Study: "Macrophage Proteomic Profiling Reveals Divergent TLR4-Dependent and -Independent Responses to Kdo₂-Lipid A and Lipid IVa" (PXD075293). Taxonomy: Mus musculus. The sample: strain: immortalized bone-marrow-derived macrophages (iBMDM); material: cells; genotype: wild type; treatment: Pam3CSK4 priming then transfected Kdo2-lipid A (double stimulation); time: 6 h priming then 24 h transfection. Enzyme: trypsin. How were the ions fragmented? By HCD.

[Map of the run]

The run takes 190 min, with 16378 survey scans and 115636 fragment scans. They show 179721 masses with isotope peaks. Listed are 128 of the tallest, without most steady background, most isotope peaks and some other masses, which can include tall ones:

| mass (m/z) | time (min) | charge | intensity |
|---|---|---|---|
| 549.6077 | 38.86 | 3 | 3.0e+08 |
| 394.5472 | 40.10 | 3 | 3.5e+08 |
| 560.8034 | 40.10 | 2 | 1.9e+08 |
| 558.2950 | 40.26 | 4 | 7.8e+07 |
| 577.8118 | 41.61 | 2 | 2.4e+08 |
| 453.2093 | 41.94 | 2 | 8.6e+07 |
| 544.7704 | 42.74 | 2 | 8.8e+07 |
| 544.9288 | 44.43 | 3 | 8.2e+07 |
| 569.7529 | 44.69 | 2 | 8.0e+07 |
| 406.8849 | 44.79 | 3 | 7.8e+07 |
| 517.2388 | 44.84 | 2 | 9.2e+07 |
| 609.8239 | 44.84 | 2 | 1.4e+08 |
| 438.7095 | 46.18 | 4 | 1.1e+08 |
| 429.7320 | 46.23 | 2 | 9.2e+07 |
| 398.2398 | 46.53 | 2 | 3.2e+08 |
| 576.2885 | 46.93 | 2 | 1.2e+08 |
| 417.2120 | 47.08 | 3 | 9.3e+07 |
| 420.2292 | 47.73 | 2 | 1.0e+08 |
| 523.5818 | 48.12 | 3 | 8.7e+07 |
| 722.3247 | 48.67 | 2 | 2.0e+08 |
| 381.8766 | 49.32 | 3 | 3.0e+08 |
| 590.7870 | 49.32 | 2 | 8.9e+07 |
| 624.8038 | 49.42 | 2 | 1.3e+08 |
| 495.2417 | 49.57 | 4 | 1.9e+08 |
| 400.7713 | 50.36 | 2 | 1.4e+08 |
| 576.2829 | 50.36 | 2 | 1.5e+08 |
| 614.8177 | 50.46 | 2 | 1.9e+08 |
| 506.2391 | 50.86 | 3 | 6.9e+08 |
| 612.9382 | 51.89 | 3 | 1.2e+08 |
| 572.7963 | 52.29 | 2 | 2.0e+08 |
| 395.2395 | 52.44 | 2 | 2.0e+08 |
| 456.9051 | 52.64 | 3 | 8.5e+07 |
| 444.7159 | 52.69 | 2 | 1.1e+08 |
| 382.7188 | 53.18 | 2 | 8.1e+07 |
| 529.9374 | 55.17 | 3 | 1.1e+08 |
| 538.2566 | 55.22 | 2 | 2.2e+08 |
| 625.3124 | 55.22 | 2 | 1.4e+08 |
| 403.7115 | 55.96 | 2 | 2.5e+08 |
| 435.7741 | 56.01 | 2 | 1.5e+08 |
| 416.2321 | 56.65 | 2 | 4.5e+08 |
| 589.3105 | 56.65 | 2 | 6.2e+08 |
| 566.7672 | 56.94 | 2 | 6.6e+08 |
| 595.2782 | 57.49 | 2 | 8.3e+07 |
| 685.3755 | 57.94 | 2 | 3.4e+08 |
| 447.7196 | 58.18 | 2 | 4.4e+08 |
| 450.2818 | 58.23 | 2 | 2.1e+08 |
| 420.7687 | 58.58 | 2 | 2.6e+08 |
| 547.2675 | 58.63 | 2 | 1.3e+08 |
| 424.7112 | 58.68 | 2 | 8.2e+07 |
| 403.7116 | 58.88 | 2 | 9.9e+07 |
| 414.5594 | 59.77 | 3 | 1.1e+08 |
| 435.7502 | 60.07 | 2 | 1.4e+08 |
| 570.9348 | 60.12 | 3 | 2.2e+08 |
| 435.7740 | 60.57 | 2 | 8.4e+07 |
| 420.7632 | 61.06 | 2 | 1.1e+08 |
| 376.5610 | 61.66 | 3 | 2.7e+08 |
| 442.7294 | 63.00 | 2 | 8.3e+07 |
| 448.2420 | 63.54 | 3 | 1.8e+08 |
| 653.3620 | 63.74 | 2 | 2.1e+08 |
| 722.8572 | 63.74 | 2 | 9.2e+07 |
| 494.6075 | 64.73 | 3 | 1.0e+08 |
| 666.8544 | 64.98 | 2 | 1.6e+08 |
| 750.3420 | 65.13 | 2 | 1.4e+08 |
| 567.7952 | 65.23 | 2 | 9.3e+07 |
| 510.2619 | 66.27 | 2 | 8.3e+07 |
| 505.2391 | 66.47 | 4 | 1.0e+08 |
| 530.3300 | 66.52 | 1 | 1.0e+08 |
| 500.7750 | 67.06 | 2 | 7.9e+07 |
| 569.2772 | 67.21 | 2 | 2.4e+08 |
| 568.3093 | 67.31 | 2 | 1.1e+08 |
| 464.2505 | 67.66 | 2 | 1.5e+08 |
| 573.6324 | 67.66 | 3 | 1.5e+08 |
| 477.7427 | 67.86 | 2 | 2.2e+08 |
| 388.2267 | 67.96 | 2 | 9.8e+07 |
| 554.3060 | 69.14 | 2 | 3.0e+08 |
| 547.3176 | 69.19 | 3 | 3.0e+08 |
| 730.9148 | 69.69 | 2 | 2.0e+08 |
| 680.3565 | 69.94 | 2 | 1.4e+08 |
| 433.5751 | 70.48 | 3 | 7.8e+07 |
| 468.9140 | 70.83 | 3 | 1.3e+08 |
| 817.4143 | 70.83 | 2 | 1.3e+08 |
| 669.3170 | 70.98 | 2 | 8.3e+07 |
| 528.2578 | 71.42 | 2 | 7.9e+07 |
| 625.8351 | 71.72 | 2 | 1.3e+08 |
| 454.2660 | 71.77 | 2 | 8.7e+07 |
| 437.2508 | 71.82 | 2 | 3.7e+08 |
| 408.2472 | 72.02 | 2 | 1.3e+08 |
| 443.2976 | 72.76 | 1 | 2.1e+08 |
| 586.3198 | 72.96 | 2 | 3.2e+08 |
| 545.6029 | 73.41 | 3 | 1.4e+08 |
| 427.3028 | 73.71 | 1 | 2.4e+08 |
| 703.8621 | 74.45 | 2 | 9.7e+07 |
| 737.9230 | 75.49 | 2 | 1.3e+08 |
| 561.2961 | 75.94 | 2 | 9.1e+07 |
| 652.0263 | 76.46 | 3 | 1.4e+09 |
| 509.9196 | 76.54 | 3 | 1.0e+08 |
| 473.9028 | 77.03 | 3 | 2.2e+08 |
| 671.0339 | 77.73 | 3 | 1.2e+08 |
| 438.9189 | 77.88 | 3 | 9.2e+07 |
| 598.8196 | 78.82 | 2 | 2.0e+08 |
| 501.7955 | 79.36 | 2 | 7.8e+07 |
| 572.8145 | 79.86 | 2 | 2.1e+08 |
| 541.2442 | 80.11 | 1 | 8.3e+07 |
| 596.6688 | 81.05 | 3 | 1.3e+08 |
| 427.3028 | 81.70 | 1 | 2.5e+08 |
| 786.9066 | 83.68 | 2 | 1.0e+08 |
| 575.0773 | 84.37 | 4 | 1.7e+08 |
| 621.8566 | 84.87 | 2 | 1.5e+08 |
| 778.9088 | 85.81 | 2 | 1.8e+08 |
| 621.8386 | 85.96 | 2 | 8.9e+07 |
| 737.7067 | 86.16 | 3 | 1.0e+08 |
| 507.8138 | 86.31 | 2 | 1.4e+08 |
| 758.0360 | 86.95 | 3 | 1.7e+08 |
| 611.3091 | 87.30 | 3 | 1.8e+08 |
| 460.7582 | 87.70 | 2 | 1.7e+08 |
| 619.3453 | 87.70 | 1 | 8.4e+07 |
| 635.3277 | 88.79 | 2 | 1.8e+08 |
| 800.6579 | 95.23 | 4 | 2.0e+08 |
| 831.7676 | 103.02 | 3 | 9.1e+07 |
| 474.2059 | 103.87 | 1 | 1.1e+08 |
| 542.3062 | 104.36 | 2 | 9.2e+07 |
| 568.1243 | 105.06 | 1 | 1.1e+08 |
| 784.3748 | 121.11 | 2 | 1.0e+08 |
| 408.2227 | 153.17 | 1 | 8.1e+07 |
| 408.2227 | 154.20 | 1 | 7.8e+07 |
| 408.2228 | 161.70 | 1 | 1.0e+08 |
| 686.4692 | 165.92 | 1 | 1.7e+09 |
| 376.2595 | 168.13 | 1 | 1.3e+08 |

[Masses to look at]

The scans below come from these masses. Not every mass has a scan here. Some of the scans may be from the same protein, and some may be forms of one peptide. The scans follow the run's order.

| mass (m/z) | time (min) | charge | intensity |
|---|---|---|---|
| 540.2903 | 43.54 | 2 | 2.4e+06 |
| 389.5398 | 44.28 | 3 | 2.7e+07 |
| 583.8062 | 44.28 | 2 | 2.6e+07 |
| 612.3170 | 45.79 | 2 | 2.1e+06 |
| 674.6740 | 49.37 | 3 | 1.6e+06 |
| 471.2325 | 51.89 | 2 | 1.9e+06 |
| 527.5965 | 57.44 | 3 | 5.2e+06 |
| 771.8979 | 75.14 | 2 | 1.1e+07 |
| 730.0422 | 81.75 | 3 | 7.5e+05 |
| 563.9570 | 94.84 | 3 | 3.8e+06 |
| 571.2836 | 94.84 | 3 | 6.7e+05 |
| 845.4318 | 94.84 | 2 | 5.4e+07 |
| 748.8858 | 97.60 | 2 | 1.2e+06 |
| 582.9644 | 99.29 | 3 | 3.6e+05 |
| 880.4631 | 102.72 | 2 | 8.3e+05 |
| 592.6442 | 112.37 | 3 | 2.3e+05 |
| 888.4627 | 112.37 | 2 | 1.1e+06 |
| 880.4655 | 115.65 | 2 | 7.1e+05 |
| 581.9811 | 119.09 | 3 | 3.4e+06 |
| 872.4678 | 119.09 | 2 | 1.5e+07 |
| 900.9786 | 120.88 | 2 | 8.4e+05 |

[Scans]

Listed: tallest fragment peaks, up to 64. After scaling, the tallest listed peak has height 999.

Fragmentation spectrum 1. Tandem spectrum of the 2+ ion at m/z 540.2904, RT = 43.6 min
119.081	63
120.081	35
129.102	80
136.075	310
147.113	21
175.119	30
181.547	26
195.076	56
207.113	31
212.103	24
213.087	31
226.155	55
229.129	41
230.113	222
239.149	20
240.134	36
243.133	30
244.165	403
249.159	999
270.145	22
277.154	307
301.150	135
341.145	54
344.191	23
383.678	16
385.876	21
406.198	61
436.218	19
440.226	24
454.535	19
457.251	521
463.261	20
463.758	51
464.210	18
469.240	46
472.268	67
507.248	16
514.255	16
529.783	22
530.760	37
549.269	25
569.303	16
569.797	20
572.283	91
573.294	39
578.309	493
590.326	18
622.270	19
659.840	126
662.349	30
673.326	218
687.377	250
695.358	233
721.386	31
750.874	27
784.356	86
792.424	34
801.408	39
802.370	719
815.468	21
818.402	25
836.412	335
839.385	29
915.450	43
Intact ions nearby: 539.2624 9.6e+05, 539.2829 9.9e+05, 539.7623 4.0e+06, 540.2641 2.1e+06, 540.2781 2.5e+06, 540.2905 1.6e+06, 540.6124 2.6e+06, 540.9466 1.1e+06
Likeliest peptide: SSIASFKDPK, probability 0.45
Explained peaks: 147.113 = y1; 244.165 = y2; 792.424 = y7; 721.386 = b7; 836.412 = b8; 129.102 = y1-H2O; 226.155 = y2-H2O; 270.145 = b3-H2O; 818.402 = b8-H2O; 915.450 = b9-H2O; 120.081 = imm(F)

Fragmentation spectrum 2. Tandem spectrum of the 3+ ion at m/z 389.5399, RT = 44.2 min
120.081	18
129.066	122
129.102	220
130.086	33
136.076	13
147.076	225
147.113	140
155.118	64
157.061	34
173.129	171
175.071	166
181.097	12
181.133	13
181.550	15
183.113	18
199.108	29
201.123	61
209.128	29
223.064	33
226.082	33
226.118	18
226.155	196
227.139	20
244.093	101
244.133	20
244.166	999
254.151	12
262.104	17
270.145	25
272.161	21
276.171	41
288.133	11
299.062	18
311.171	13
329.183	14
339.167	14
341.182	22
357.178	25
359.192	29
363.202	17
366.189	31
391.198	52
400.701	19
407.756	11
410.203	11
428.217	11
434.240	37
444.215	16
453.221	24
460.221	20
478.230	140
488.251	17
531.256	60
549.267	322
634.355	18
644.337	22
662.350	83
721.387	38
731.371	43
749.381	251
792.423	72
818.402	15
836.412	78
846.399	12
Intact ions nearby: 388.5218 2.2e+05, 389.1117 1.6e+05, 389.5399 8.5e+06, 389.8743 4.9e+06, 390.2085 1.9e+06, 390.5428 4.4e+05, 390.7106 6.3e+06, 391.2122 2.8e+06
Likeliest peptide: SSSIASFKDPK, probability 0.99
Explained peaks: 147.113 = y1; 244.166 = y2; 359.192 = y3; 634.355 = y5; 721.387 = y6; 792.423 = y7; 175.071 = b2; 262.104 = b3; 129.102 = y1-H2O; 130.086 = y1-NH3; 226.155 = y2-H2O; 227.139 = y2-NH3; 341.182 = y3-H2O; 157.061 = b2-H2O; 244.093 = b3-H2O; 357.178 = b4-H2O; 428.217 = b5-H2O; 453.221 = b9-H2O^2+; 147.076 = a2; 173.129 = internal SI-CO; 183.113 = internal SI-H2O; 201.123 = internal SI; 254.151 = internal SIA-H2O; 272.161 = internal SIA; 276.171 = internal FK; 363.202 = internal SFK; 391.198 = internal FKD; 434.240 = internal ASFK; 478.230 = internal SFKD; 488.251 = internal FKDP; 120.081 = imm(F)

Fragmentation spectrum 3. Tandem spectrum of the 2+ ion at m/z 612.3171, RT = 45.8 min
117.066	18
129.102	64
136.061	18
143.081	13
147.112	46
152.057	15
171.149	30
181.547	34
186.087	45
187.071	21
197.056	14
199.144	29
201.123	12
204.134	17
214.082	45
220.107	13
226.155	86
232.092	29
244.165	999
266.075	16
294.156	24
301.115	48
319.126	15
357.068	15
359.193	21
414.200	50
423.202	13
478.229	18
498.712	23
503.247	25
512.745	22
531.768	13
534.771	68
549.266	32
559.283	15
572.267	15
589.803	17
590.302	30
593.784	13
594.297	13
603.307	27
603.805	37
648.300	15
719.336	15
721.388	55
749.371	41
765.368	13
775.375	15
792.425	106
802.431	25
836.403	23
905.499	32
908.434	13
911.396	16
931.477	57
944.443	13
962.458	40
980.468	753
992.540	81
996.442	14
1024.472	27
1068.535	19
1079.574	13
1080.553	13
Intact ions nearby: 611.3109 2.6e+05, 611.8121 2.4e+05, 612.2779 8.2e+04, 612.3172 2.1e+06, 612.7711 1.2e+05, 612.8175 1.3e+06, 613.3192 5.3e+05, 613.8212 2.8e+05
Compared with scan 2, the neutral mass is about 57.02 Da heavier. The peaks in common include scan 2's y1, y2, y3, y6 and y7. Shifted by that mass: scan 2's b2 to 232.092, b3 to 319.126.
Likeliest peptide: [+57.0215]-SSSIASFKDPK, probability 0.85
Explained peaks: 147.112 = y1; 244.165 = y2; 359.193 = y3; 721.388 = y6; 792.425 = y7; 905.499 = y8; 992.540 = y9; 1079.574 = y10; 232.092 = b2; 319.126 = b3; 503.247 = b5; 980.468 = b9; 129.102 = y1-H2O; 226.155 = y2-H2O; 214.082 = b2-H2O; 301.115 = b3-H2O; 414.200 = b4-H2O; 572.267 = b6-H2O; 719.336 = b7-H2O; 962.458 = b9-H2O; 117.066 = a1; 603.307 = prec-H2O^2+; 603.805 = prec-NH3^2+; 201.123 = internal SI; 478.229 = internal SFKD

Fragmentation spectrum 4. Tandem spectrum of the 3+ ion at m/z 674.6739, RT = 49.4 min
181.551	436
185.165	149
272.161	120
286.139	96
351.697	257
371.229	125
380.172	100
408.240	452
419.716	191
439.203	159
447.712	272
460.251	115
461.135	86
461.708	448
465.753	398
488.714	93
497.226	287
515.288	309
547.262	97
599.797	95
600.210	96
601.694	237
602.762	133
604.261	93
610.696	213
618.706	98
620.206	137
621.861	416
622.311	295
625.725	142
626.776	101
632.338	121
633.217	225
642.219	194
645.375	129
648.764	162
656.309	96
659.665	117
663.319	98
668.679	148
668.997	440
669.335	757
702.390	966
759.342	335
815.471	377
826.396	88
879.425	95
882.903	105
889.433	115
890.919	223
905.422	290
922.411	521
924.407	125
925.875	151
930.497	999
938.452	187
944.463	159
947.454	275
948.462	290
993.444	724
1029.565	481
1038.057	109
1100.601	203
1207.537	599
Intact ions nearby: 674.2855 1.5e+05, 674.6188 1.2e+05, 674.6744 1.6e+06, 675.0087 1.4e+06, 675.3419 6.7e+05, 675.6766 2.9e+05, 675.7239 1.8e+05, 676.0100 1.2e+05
Likeliest peptide: KLENC[+57.0215]NYAVDLGK[+57.0215]NQAK, probability 0.90
Explained peaks: 460.251 = y4; 645.375 = y5; 702.390 = y6; 351.697 = y6^2+; 815.471 = y7; 408.240 = y7^2+; 930.497 = y8; 465.753 = y8^2+; 1029.565 = y9; 515.288 = y9^2+; 1100.601 = y10; 632.338 = y11^2+; 826.396 = y14^2+; 890.919 = y15^2+; 947.454 = y16^2+; 371.229 = b3; 759.342 = b6; 380.172 = b6^2+; 922.411 = b7; 461.708 = b7^2+; 993.444 = b8; 497.226 = b8^2+; 1207.537 = b10; 938.452 = b16^2+; 488.714 = b8-NH3^2+; 668.997 = prec-NH3^3+; 286.139 = internal AVD; 669.335 = prec-NH3^3+ M+1

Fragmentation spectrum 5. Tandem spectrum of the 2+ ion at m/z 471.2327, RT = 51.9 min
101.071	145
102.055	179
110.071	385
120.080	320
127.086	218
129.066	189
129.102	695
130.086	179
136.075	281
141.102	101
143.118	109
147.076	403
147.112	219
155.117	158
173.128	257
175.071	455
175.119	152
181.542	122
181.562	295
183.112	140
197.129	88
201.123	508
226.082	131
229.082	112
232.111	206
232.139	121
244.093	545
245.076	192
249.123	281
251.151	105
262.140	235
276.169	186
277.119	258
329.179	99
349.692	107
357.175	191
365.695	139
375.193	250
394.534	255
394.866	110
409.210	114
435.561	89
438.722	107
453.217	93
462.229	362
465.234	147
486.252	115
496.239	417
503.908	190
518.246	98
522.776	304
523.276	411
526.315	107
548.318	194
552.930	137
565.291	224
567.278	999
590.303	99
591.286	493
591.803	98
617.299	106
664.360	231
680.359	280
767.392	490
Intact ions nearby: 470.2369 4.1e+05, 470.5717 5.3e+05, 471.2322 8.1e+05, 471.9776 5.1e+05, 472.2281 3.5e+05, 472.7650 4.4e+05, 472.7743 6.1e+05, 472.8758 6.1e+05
Compared with scan 2, this peptide measures about 225.15 Da lighter. The peaks in common include that scan's b2. Moved by the same mass: that scan's y5 to 409.210 (y3 here), y6 to 496.239 (y4 here), y7 to 567.278 (y5 here).
Likeliest peptide: SSSIASFKD, probability 0.99
Explained peaks: 262.140 = y2; 409.210 = y3; 496.239 = y4; 567.278 = y5; 680.359 = y6; 767.392 = y7; 175.071 = b2; 375.193 = b4; 244.093 = b3-H2O; 357.175 = b4-H2O; 147.076 = a2; 462.229 = prec-H2O^2+; 120.080 = imm(F)

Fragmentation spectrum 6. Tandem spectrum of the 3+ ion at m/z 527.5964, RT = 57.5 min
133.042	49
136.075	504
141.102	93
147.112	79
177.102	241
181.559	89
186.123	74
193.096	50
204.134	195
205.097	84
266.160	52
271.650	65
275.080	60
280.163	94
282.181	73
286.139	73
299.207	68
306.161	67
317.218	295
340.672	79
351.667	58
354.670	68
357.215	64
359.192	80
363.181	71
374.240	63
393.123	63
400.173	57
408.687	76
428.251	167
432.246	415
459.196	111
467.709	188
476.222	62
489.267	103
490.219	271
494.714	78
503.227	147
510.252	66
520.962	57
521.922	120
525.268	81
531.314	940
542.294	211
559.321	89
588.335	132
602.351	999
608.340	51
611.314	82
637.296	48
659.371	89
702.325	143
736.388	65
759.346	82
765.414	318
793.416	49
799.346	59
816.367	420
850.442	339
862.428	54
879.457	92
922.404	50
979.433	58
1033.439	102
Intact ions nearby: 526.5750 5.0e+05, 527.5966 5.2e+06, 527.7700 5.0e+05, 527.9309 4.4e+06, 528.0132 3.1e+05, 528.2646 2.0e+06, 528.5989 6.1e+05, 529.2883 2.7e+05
Likeliest peptide: [+57.0215]-KLENC[+57.0215]NYAVDLGK, probability 0.65; alternatively K[+57.0215]LENC[+57.0215]NYAVDLGK, probability 0.25
Explained peaks, taking the likeliest candidate: 147.112 = y1; 204.134 = y2; 317.218 = y3; 432.246 = y4; 531.314 = y5; 266.160 = y5^2+; 602.351 = y6; 765.414 = y7; 879.457 = y8; 186.123 = b1; 299.207 = b2; 428.251 = b3; 542.294 = b4; 271.650 = b4^2+; 702.325 = b5; 351.667 = b5^2+; 816.367 = b6; 408.687 = b6^2+; 979.433 = b7; 490.219 = b7^2+; 862.428 = y8-NH3; 282.181 = b2-NH3; 141.102 = b2-H2O^2+; 525.268 = b4-NH3; 799.346 = b6-NH3; 400.173 = b6-NH3^2+; 1033.439 = b8-NH3; 521.922 = prec-NH3^3+; 275.080 = internal NC[+57.0215]; 286.139 = internal AVD; 133.042 = imm(C(cam)); 136.075 = imm(Y)

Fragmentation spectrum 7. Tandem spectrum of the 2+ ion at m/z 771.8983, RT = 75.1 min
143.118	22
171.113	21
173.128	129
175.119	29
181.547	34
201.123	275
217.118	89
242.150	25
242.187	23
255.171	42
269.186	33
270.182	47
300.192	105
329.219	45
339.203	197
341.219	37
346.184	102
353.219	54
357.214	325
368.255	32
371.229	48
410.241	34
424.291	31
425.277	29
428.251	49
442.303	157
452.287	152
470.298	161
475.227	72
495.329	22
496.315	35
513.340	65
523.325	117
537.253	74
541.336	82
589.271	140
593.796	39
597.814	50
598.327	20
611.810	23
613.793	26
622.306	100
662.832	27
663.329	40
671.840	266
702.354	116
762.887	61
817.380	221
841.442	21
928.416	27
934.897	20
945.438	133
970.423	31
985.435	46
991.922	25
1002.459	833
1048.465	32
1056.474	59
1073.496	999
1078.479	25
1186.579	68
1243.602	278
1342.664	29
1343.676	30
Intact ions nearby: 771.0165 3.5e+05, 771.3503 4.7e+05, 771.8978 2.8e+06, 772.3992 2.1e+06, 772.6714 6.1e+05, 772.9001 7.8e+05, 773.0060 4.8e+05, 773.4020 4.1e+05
Likeliest peptide: SLVGIAGQDLNEGNR, probability 0.99
Explained peaks: 175.119 = y1; 346.184 = y3; 475.227 = y4; 589.271 = y5; 702.354 = y6; 817.380 = y7; 945.438 = y8; 1002.459 = y9; 1073.496 = y10; 537.253 = y10^2+; 1186.579 = y11; 593.796 = y11^2+; 1243.602 = y12; 622.306 = y12^2+; 1342.664 = y13; 671.840 = y13^2+; 201.123 = b2; 300.192 = b3; 357.214 = b4; 470.298 = b5; 541.336 = b6; 841.442 = b9; 928.416 = y8-NH3; 985.435 = y9-NH3; 1056.474 = y10-NH3; 613.793 = y12-NH3^2+; 662.832 = y13-H2O^2+; 663.329 = y13-NH3^2+; 339.203 = b4-H2O; 452.287 = b5-H2O; 523.325 = b6-H2O; 173.128 = a2; 329.219 = a4; 442.303 = a5; 513.340 = a6; 762.887 = prec-H2O^2+; 143.118 = internal GI-CO; 171.113 = internal GI; 242.150 = internal GIA; 270.182 = internal LVG; 341.219 = internal VGIA; 1343.676 = y13 M+1

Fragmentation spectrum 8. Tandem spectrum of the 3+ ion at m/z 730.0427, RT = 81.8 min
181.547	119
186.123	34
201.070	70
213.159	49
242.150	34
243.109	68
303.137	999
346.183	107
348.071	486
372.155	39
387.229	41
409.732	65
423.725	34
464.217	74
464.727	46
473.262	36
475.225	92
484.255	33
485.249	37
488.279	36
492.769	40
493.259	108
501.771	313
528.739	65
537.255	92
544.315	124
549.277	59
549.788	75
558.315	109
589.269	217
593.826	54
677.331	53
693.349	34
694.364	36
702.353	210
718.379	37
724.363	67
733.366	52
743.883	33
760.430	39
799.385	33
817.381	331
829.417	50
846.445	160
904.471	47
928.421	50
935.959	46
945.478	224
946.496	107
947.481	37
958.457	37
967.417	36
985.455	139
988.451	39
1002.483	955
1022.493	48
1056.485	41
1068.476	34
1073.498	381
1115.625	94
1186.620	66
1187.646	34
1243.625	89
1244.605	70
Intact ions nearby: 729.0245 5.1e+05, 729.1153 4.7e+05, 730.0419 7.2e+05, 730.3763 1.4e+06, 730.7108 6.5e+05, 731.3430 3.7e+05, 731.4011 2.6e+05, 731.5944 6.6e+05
Relative to scan 7, this peptide measures about 645.32 Da heavier. The peaks in common include that scan's y3, y4, y5, y6, y7, y10 and y10^2+. Moved by the same mass: scan 7's b2 to 846.445 (b7 here), b5 to 1115.625 (b10 here).
Likeliest peptide: NQAK[+57.0215]FSLVGIAGQDLNEGNR, probability 0.60
Explained peaks: 346.183 = y3; 475.225 = y4; 589.269 = y5; 702.353 = y6; 817.381 = y7; 1073.498 = y10; 537.255 = y10^2+; 243.109 = b2; 733.366 = b6; 846.445 = b7; 423.725 = b7^2+; 473.262 = b8^2+; 501.771 = b9^2+; 1115.625 = b10; 558.315 = b10^2+; 593.826 = b11^2+; 743.883 = b14^2+; 928.421 = y8-NH3; 464.217 = y8-H2O^2+; 1056.485 = y10-NH3; 528.739 = y10-NH3^2+; 829.417 = b7-NH3; 492.769 = b9-H2O^2+; 493.259 = b9-NH3^2+; 724.363 = prec-NH3^3+; 213.159 = internal LV; 242.150 = internal GIA

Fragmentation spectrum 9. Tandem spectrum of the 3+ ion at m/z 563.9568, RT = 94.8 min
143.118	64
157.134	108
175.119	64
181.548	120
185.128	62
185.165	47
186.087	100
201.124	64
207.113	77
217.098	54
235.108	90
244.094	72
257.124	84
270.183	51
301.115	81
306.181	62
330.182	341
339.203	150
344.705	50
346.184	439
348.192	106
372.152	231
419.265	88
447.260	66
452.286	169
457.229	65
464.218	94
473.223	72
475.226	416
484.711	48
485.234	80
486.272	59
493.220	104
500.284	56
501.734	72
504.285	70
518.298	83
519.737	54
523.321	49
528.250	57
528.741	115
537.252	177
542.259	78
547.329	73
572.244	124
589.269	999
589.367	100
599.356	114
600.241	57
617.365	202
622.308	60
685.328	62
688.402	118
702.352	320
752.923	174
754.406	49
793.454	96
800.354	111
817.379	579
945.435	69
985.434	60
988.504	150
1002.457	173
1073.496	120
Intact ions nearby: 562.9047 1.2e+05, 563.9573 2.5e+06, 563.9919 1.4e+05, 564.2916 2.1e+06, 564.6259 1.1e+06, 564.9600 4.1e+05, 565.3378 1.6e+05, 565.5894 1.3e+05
Compared with scan 7, this peptide measures about 147.07 Da heavier. Shared peaks include that scan's y5, y6, y7, y8, y9, y10, y10^2+ and y12^2+. Shifted by that mass: scan 7's b2 to 348.192 (b3 here), b3 to 447.260 (b4 here), b4 to 504.285 (b5 here), b5 to 617.365 (b6 here), b6 to 688.402 (b7 here).
Likeliest peptide: FSLVGIAGQDLNEGNR, probability 0.99
Explained peaks: 175.119 = y1; 346.184 = y3; 475.226 = y4; 589.269 = y5; 702.352 = y6; 817.379 = y7; 945.435 = y8; 473.223 = y8^2+; 1002.457 = y9; 501.734 = y9^2+; 1073.496 = y10; 537.252 = y10^2+; 622.308 = y12^2+; 235.108 = b2; 348.192 = b3; 447.260 = b4; 504.285 = b5; 617.365 = b6; 688.402 = b7; 988.504 = b10; 572.244 = y5-NH3; 685.328 = y6-NH3; 800.354 = y7-NH3; 464.218 = y8-H2O^2+; 985.434 = y9-NH3; 493.220 = y9-NH3^2+; 528.250 = y10-H2O^2+; 528.741 = y10-NH3^2+; 217.098 = b2-H2O; 330.182 = b3-H2O; 486.272 = b5-H2O; 599.356 = b6-H2O; 207.113 = a2; 419.265 = a4; 589.367 = a6; 157.134 = internal IA-CO; 185.128 = internal IA; 186.087 = internal GQ; 201.124 = internal SL; 244.094 = internal QD; 257.124 = internal AGQ; 270.183 = internal LVG; 301.115 = internal GQD; 372.152 = internal AGQD

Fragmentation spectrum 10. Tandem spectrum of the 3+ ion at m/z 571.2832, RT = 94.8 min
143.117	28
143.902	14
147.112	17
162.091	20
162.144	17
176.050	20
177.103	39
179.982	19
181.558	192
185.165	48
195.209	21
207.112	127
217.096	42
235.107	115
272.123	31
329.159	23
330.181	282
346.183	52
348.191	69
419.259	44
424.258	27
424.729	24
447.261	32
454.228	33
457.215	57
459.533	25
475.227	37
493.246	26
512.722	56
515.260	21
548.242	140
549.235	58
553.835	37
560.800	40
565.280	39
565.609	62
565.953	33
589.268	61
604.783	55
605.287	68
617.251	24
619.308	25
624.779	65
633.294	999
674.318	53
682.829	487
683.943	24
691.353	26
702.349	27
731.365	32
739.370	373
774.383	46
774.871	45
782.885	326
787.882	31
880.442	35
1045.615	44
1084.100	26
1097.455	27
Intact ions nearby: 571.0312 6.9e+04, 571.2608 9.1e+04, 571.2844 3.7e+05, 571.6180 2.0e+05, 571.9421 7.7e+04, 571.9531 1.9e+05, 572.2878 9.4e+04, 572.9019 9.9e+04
Against scan 9, the neutral mass is about 21.98 Da heavier. The peaks in common include scan 9's b2, b3, b4, y3, y4, y5 and y6. Moved by the same mass, divided by the ion's charge: scan 9's y9^2+ to 512.722, y10^2+ to 548.242, y12^2+ to 633.294.
Likeliest peptide: FSLVGIAGQDLNEGNR plus a sodium ion in place of a proton (+21.982 Da), site not determined, probability 0.90
Explained peaks: 346.183 = y3; 475.227 = y4; 589.268 = y5; 702.349 = y6; 512.722 = y9^2+; 548.242 = y10^2+; 604.783 = y11^2+; 633.294 = y12^2+; 682.829 = y13^2+; 739.370 = y14^2+; 493.246 = y14^3+; 782.885 = y15^2+; 235.107 = b2; 348.191 = b3; 447.261 = b4; 329.159 = y3-NH3; 457.215 = y4-H2O; 624.779 = y12-NH3^2+; 674.318 = y13-NH3^2+; 217.096 = b2-H2O; 330.181 = b3-H2O; 207.112 = a2; 565.280 = prec-H2O^3+; 565.609 = prec-NH3^3+; 605.287 = y11^2+ M+1

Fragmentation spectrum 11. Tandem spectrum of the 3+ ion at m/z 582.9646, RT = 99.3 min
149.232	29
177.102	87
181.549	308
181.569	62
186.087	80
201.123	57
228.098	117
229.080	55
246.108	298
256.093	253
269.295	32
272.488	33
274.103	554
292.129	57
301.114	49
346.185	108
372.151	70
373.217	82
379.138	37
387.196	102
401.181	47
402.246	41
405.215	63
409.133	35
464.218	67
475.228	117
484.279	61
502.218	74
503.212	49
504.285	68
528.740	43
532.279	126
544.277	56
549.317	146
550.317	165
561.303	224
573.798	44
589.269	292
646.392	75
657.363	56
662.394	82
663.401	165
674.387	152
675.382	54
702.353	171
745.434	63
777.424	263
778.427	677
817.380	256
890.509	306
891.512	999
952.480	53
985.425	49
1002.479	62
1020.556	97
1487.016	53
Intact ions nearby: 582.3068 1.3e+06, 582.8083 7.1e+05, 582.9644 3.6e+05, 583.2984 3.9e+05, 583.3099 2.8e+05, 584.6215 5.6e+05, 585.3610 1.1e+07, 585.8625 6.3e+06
Compared with scan 9, this peptide measures about 57.02 Da heavier. The peaks in common include scan 9's y3, y4, y5, y6 and y7. Moved by the same mass: scan 9's b2 to 292.129, b3 to 405.215, b4 to 504.285, b5 to 561.303, b6 to 674.387.
Likeliest peptide: [+57.0215]-FSLVGIAGQDLNEGNR, probability 0.65
Explained peaks: 346.185 = y3; 475.228 = y4; 589.269 = y5; 702.353 = y6; 817.380 = y7; 292.129 = b2; 405.215 = b3; 504.285 = b4; 561.303 = b5; 674.387 = b6; 745.434 = b7; 464.218 = y8-H2O^2+; 985.425 = y9-NH3; 528.740 = y10-NH3^2+; 177.102 = a1; 646.392 = a6; 301.114 = internal GQD; 372.151 = internal AGQD

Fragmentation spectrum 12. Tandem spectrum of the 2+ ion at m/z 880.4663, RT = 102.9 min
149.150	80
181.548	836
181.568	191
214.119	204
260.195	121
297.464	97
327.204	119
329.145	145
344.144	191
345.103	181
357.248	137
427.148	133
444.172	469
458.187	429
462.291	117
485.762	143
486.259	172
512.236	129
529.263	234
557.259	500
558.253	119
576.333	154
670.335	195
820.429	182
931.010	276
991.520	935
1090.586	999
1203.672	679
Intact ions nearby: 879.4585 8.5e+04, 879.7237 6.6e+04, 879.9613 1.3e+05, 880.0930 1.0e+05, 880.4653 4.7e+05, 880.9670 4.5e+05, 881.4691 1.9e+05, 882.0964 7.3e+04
Likeliest peptide: VNDDIIVNW[+15.9949]VNTTLK, probability 0.70
Explained peaks: 260.195 = y2; 462.291 = y4; 576.333 = y5; 991.520 = y8; 1090.586 = y9; 1203.672 = y10; 214.119 = b2; 329.145 = b3; 444.172 = b4; 557.259 = b5; 670.335 = b6; 427.148 = b4-NH3; 529.263 = a5; 327.204 = internal IVN; 344.144 = internal DDI; 345.103 = internal NDD; 458.187 = internal NDDI

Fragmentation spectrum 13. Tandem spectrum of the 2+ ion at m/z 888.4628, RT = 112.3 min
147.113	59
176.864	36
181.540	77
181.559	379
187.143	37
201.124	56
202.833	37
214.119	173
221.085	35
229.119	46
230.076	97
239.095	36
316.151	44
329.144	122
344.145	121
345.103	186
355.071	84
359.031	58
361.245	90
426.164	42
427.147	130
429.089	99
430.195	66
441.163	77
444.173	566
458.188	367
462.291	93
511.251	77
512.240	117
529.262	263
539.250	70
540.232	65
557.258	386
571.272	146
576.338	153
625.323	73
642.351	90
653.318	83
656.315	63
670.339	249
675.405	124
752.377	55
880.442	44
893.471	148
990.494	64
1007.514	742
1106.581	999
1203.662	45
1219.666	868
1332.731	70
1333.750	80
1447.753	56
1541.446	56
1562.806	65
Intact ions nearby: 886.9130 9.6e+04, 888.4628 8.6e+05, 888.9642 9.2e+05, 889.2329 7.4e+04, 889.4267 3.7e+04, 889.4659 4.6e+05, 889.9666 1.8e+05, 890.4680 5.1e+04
Likeliest peptide: VNDDIIVNW[+31.9898]VNTTLK, probability 0.90
Explained peaks: 147.113 = y1; 361.245 = y3; 462.291 = y4; 576.338 = y5; 675.405 = y6; 893.471 = y7; 1007.514 = y8; 1106.581 = y9; 1219.666 = y10; 1562.806 = y13; 214.119 = b2; 329.144 = b3; 444.173 = b4; 557.258 = b5; 670.339 = b6; 990.494 = y8-NH3; 426.164 = b4-H2O; 427.147 = b4-NH3; 539.250 = b5-H2O; 540.232 = b5-NH3; 653.318 = b6-NH3; 752.377 = b7-NH3; 529.262 = a5; 201.124 = internal DI-CO; 229.119 = internal DI; 230.076 = internal ND; 344.145 = internal DDI; 345.103 = internal NDD; 458.188 = internal NDDI

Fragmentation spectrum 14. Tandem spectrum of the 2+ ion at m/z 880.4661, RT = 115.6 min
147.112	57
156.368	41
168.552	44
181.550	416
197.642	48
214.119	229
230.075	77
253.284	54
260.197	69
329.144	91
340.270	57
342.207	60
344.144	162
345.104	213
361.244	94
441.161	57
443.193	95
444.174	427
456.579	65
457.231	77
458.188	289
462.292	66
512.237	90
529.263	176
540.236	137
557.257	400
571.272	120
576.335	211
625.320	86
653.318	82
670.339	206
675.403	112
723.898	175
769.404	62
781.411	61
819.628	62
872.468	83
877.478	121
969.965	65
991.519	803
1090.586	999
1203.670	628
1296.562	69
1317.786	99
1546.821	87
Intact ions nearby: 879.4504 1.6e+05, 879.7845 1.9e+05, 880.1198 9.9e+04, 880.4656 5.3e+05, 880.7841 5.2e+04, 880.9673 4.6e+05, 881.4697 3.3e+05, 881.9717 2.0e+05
Relative to scan 13, the neutral mass is about 15.99 Da lighter. Shared peaks include scan 13's b4, b5, b6, y1, y3, y4, y5 and y6. Moved by the same mass: that scan's y7 to 877.478, y8 to 991.519, y9 to 1090.586, y10 to 1203.670, y13 to 1546.821.
Likeliest peptide: VNDDIIVNW[+15.9949]VNTTLK, probability 0.90
Explained peaks: 147.112 = y1; 260.197 = y2; 361.244 = y3; 462.292 = y4; 576.335 = y5; 675.403 = y6; 877.478 = y7; 991.519 = y8; 1090.586 = y9; 1203.670 = y10; 1546.821 = y13; 214.119 = b2; 329.144 = b3; 444.174 = b4; 557.257 = b5; 670.339 = b6; 769.404 = b7; 653.318 = b6-NH3; 529.263 = a5; 230.075 = internal ND; 344.144 = internal DDI; 345.104 = internal NDD; 457.231 = internal DDII; 458.188 = internal NDDI

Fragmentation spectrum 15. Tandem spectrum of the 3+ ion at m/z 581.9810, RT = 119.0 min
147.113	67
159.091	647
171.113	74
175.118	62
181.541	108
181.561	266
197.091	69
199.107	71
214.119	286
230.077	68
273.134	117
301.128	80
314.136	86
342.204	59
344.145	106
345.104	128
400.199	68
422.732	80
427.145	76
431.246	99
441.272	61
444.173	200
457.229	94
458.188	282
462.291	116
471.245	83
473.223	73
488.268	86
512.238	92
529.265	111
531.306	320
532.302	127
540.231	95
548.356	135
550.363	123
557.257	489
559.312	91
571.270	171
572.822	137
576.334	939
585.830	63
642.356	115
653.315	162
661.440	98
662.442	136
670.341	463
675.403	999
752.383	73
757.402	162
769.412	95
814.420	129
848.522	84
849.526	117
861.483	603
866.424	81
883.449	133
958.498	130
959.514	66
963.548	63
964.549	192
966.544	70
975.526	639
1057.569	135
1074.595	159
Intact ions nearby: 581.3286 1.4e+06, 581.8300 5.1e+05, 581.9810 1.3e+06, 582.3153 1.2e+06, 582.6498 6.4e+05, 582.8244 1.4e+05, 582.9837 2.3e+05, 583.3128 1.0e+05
Relative to scan 14, this peptide measures about 16.00 Da lighter. The peaks in common include that scan's b4, b5, b6, b7, y1, y4, y5 and y6. Moved by the same mass: that scan's y7 to 861.483, y8 to 975.526, y9 to 1074.595.
Likeliest peptide: VNDDIIVNWVNTTLK, probability 0.99
Explained peaks: 147.113 = y1; 462.291 = y4; 576.334 = y5; 675.403 = y6; 861.483 = y7; 431.246 = y7^2+; 975.526 = y8; 488.268 = y8^2+; 1074.595 = y9; 214.119 = b2; 444.173 = b4; 557.257 = b5; 670.341 = b6; 769.412 = b7; 883.449 = b8; 559.312 = y5-NH3; 422.732 = y7-NH3^2+; 958.498 = y8-NH3; 1057.569 = y9-NH3; 585.830 = y10-NH3^2+; 757.402 = y13-NH3^2+; 814.420 = y14-NH3^2+; 197.091 = b2-NH3; 427.145 = b4-NH3; 540.231 = b5-NH3; 653.315 = b6-NH3; 752.383 = b7-NH3; 866.424 = b8-NH3; 529.265 = a5; 230.077 = internal ND; 273.134 = internal NW-CO; 301.128 = internal NW; 342.204 = internal DII; 344.145 = internal DDI; 345.104 = internal NDD; 400.199 = internal VNW; 441.272 = internal DIIV; 457.229 = internal DDII; 458.188 = internal NDDI; 159.091 = imm(W)

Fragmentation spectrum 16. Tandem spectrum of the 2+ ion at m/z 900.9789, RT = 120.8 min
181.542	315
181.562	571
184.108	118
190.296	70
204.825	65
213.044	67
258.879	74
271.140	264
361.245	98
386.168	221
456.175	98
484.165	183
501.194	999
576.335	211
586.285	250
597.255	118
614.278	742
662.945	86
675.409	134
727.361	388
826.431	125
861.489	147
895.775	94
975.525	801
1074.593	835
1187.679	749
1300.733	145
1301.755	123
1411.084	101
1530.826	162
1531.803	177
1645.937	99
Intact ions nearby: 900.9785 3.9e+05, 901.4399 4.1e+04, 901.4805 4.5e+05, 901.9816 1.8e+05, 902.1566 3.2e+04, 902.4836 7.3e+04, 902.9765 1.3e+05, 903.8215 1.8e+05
Compared with scan 15, the neutral mass is about 57.02 Da heavier. Shared peaks include scan 15's y5, y6, y7, y8 and y9. Moved by the same mass: scan 15's b2 to 271.140, b4 to 501.194, b5 to 614.278, b6 to 727.361, b7 to 826.431.
Likeliest peptide: [+57.0215]-VNDDIIVNWVNTTLK, probability 0.70
Explained peaks: 361.245 = y3; 576.335 = y5; 675.409 = y6; 861.489 = y7; 975.525 = y8; 1074.593 = y9; 1187.679 = y10; 1530.826 = y13; 271.140 = b2; 386.168 = b3; 501.194 = b4; 614.278 = b5; 727.361 = b6; 826.431 = b7; 484.165 = b4-NH3; 597.255 = b5-NH3; 586.285 = a5

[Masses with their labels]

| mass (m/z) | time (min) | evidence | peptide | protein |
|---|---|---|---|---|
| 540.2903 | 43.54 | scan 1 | SSIASFKDPK (only a guess) | Lcp1, if the peptide is right |
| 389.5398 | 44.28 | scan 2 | SSSIASFKDPK | Lcp1 |
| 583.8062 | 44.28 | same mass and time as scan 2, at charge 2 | SSSIASFKDPK | Lcp1 |
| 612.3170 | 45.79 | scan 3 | [+57.0215]-SSSIASFKDPK | Lcp1 |
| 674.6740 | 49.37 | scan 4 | KLENC[+57.0215]NYAVDLGK[+57.0215]NQAK | Lcp1 |
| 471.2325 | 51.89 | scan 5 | SSSIASFKD | Lcp1 |
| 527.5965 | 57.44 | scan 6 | [+57.0215]-KLENC[+57.0215]NYAVDLGK (site uncertain) | Lcp1 |
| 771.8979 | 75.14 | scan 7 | SLVGIAGQDLNEGNR | Lcp1 |
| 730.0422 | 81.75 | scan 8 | NQAK[+57.0215]FSLVGIAGQDLNEGNR (uncertain) | Lcp1, if the peptide is right |
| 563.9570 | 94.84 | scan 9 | FSLVGIAGQDLNEGNR | Lcp1 |
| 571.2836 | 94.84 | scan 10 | FSLVGIAGQDLNEGNR plus a sodium ion in place of a proton (+21.982 Da), site not determined | Lcp1 |
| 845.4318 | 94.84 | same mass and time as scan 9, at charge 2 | FSLVGIAGQDLNEGNR | Lcp1 |
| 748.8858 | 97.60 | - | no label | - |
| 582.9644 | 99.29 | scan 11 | [+57.0215]-FSLVGIAGQDLNEGNR (uncertain) | Lcp1, if the peptide is right |
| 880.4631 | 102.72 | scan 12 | VNDDIIVNW[+15.9949]VNTTLK (uncertain) | Lcp1, if the peptide is right |
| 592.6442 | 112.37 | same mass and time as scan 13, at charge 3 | VNDDIIVNW[+31.9898]VNTTLK | Lcp1 |
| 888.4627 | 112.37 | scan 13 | VNDDIIVNW[+31.9898]VNTTLK | Lcp1 |
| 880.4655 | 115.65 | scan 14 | VNDDIIVNW[+15.9949]VNTTLK | Lcp1 |
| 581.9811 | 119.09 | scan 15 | VNDDIIVNWVNTTLK | Lcp1 |
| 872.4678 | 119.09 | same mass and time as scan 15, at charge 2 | VNDDIIVNWVNTTLK | Lcp1 |
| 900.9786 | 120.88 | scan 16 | [+57.0215]-VNDDIIVNWVNTTLK (uncertain) | Lcp1, if the peptide is right |

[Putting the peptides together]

- Scans 2, 3, 4, 5, 6, 7, 9, 10, 13, 14 and 15: 7 peptides of Plastin-2 (Lcp1, Q61233). These scans cover residues 456-488, 516-530 and 535-545 of its 627 residues. Scans 1, 8, 11, 12 and 16 may belong here too.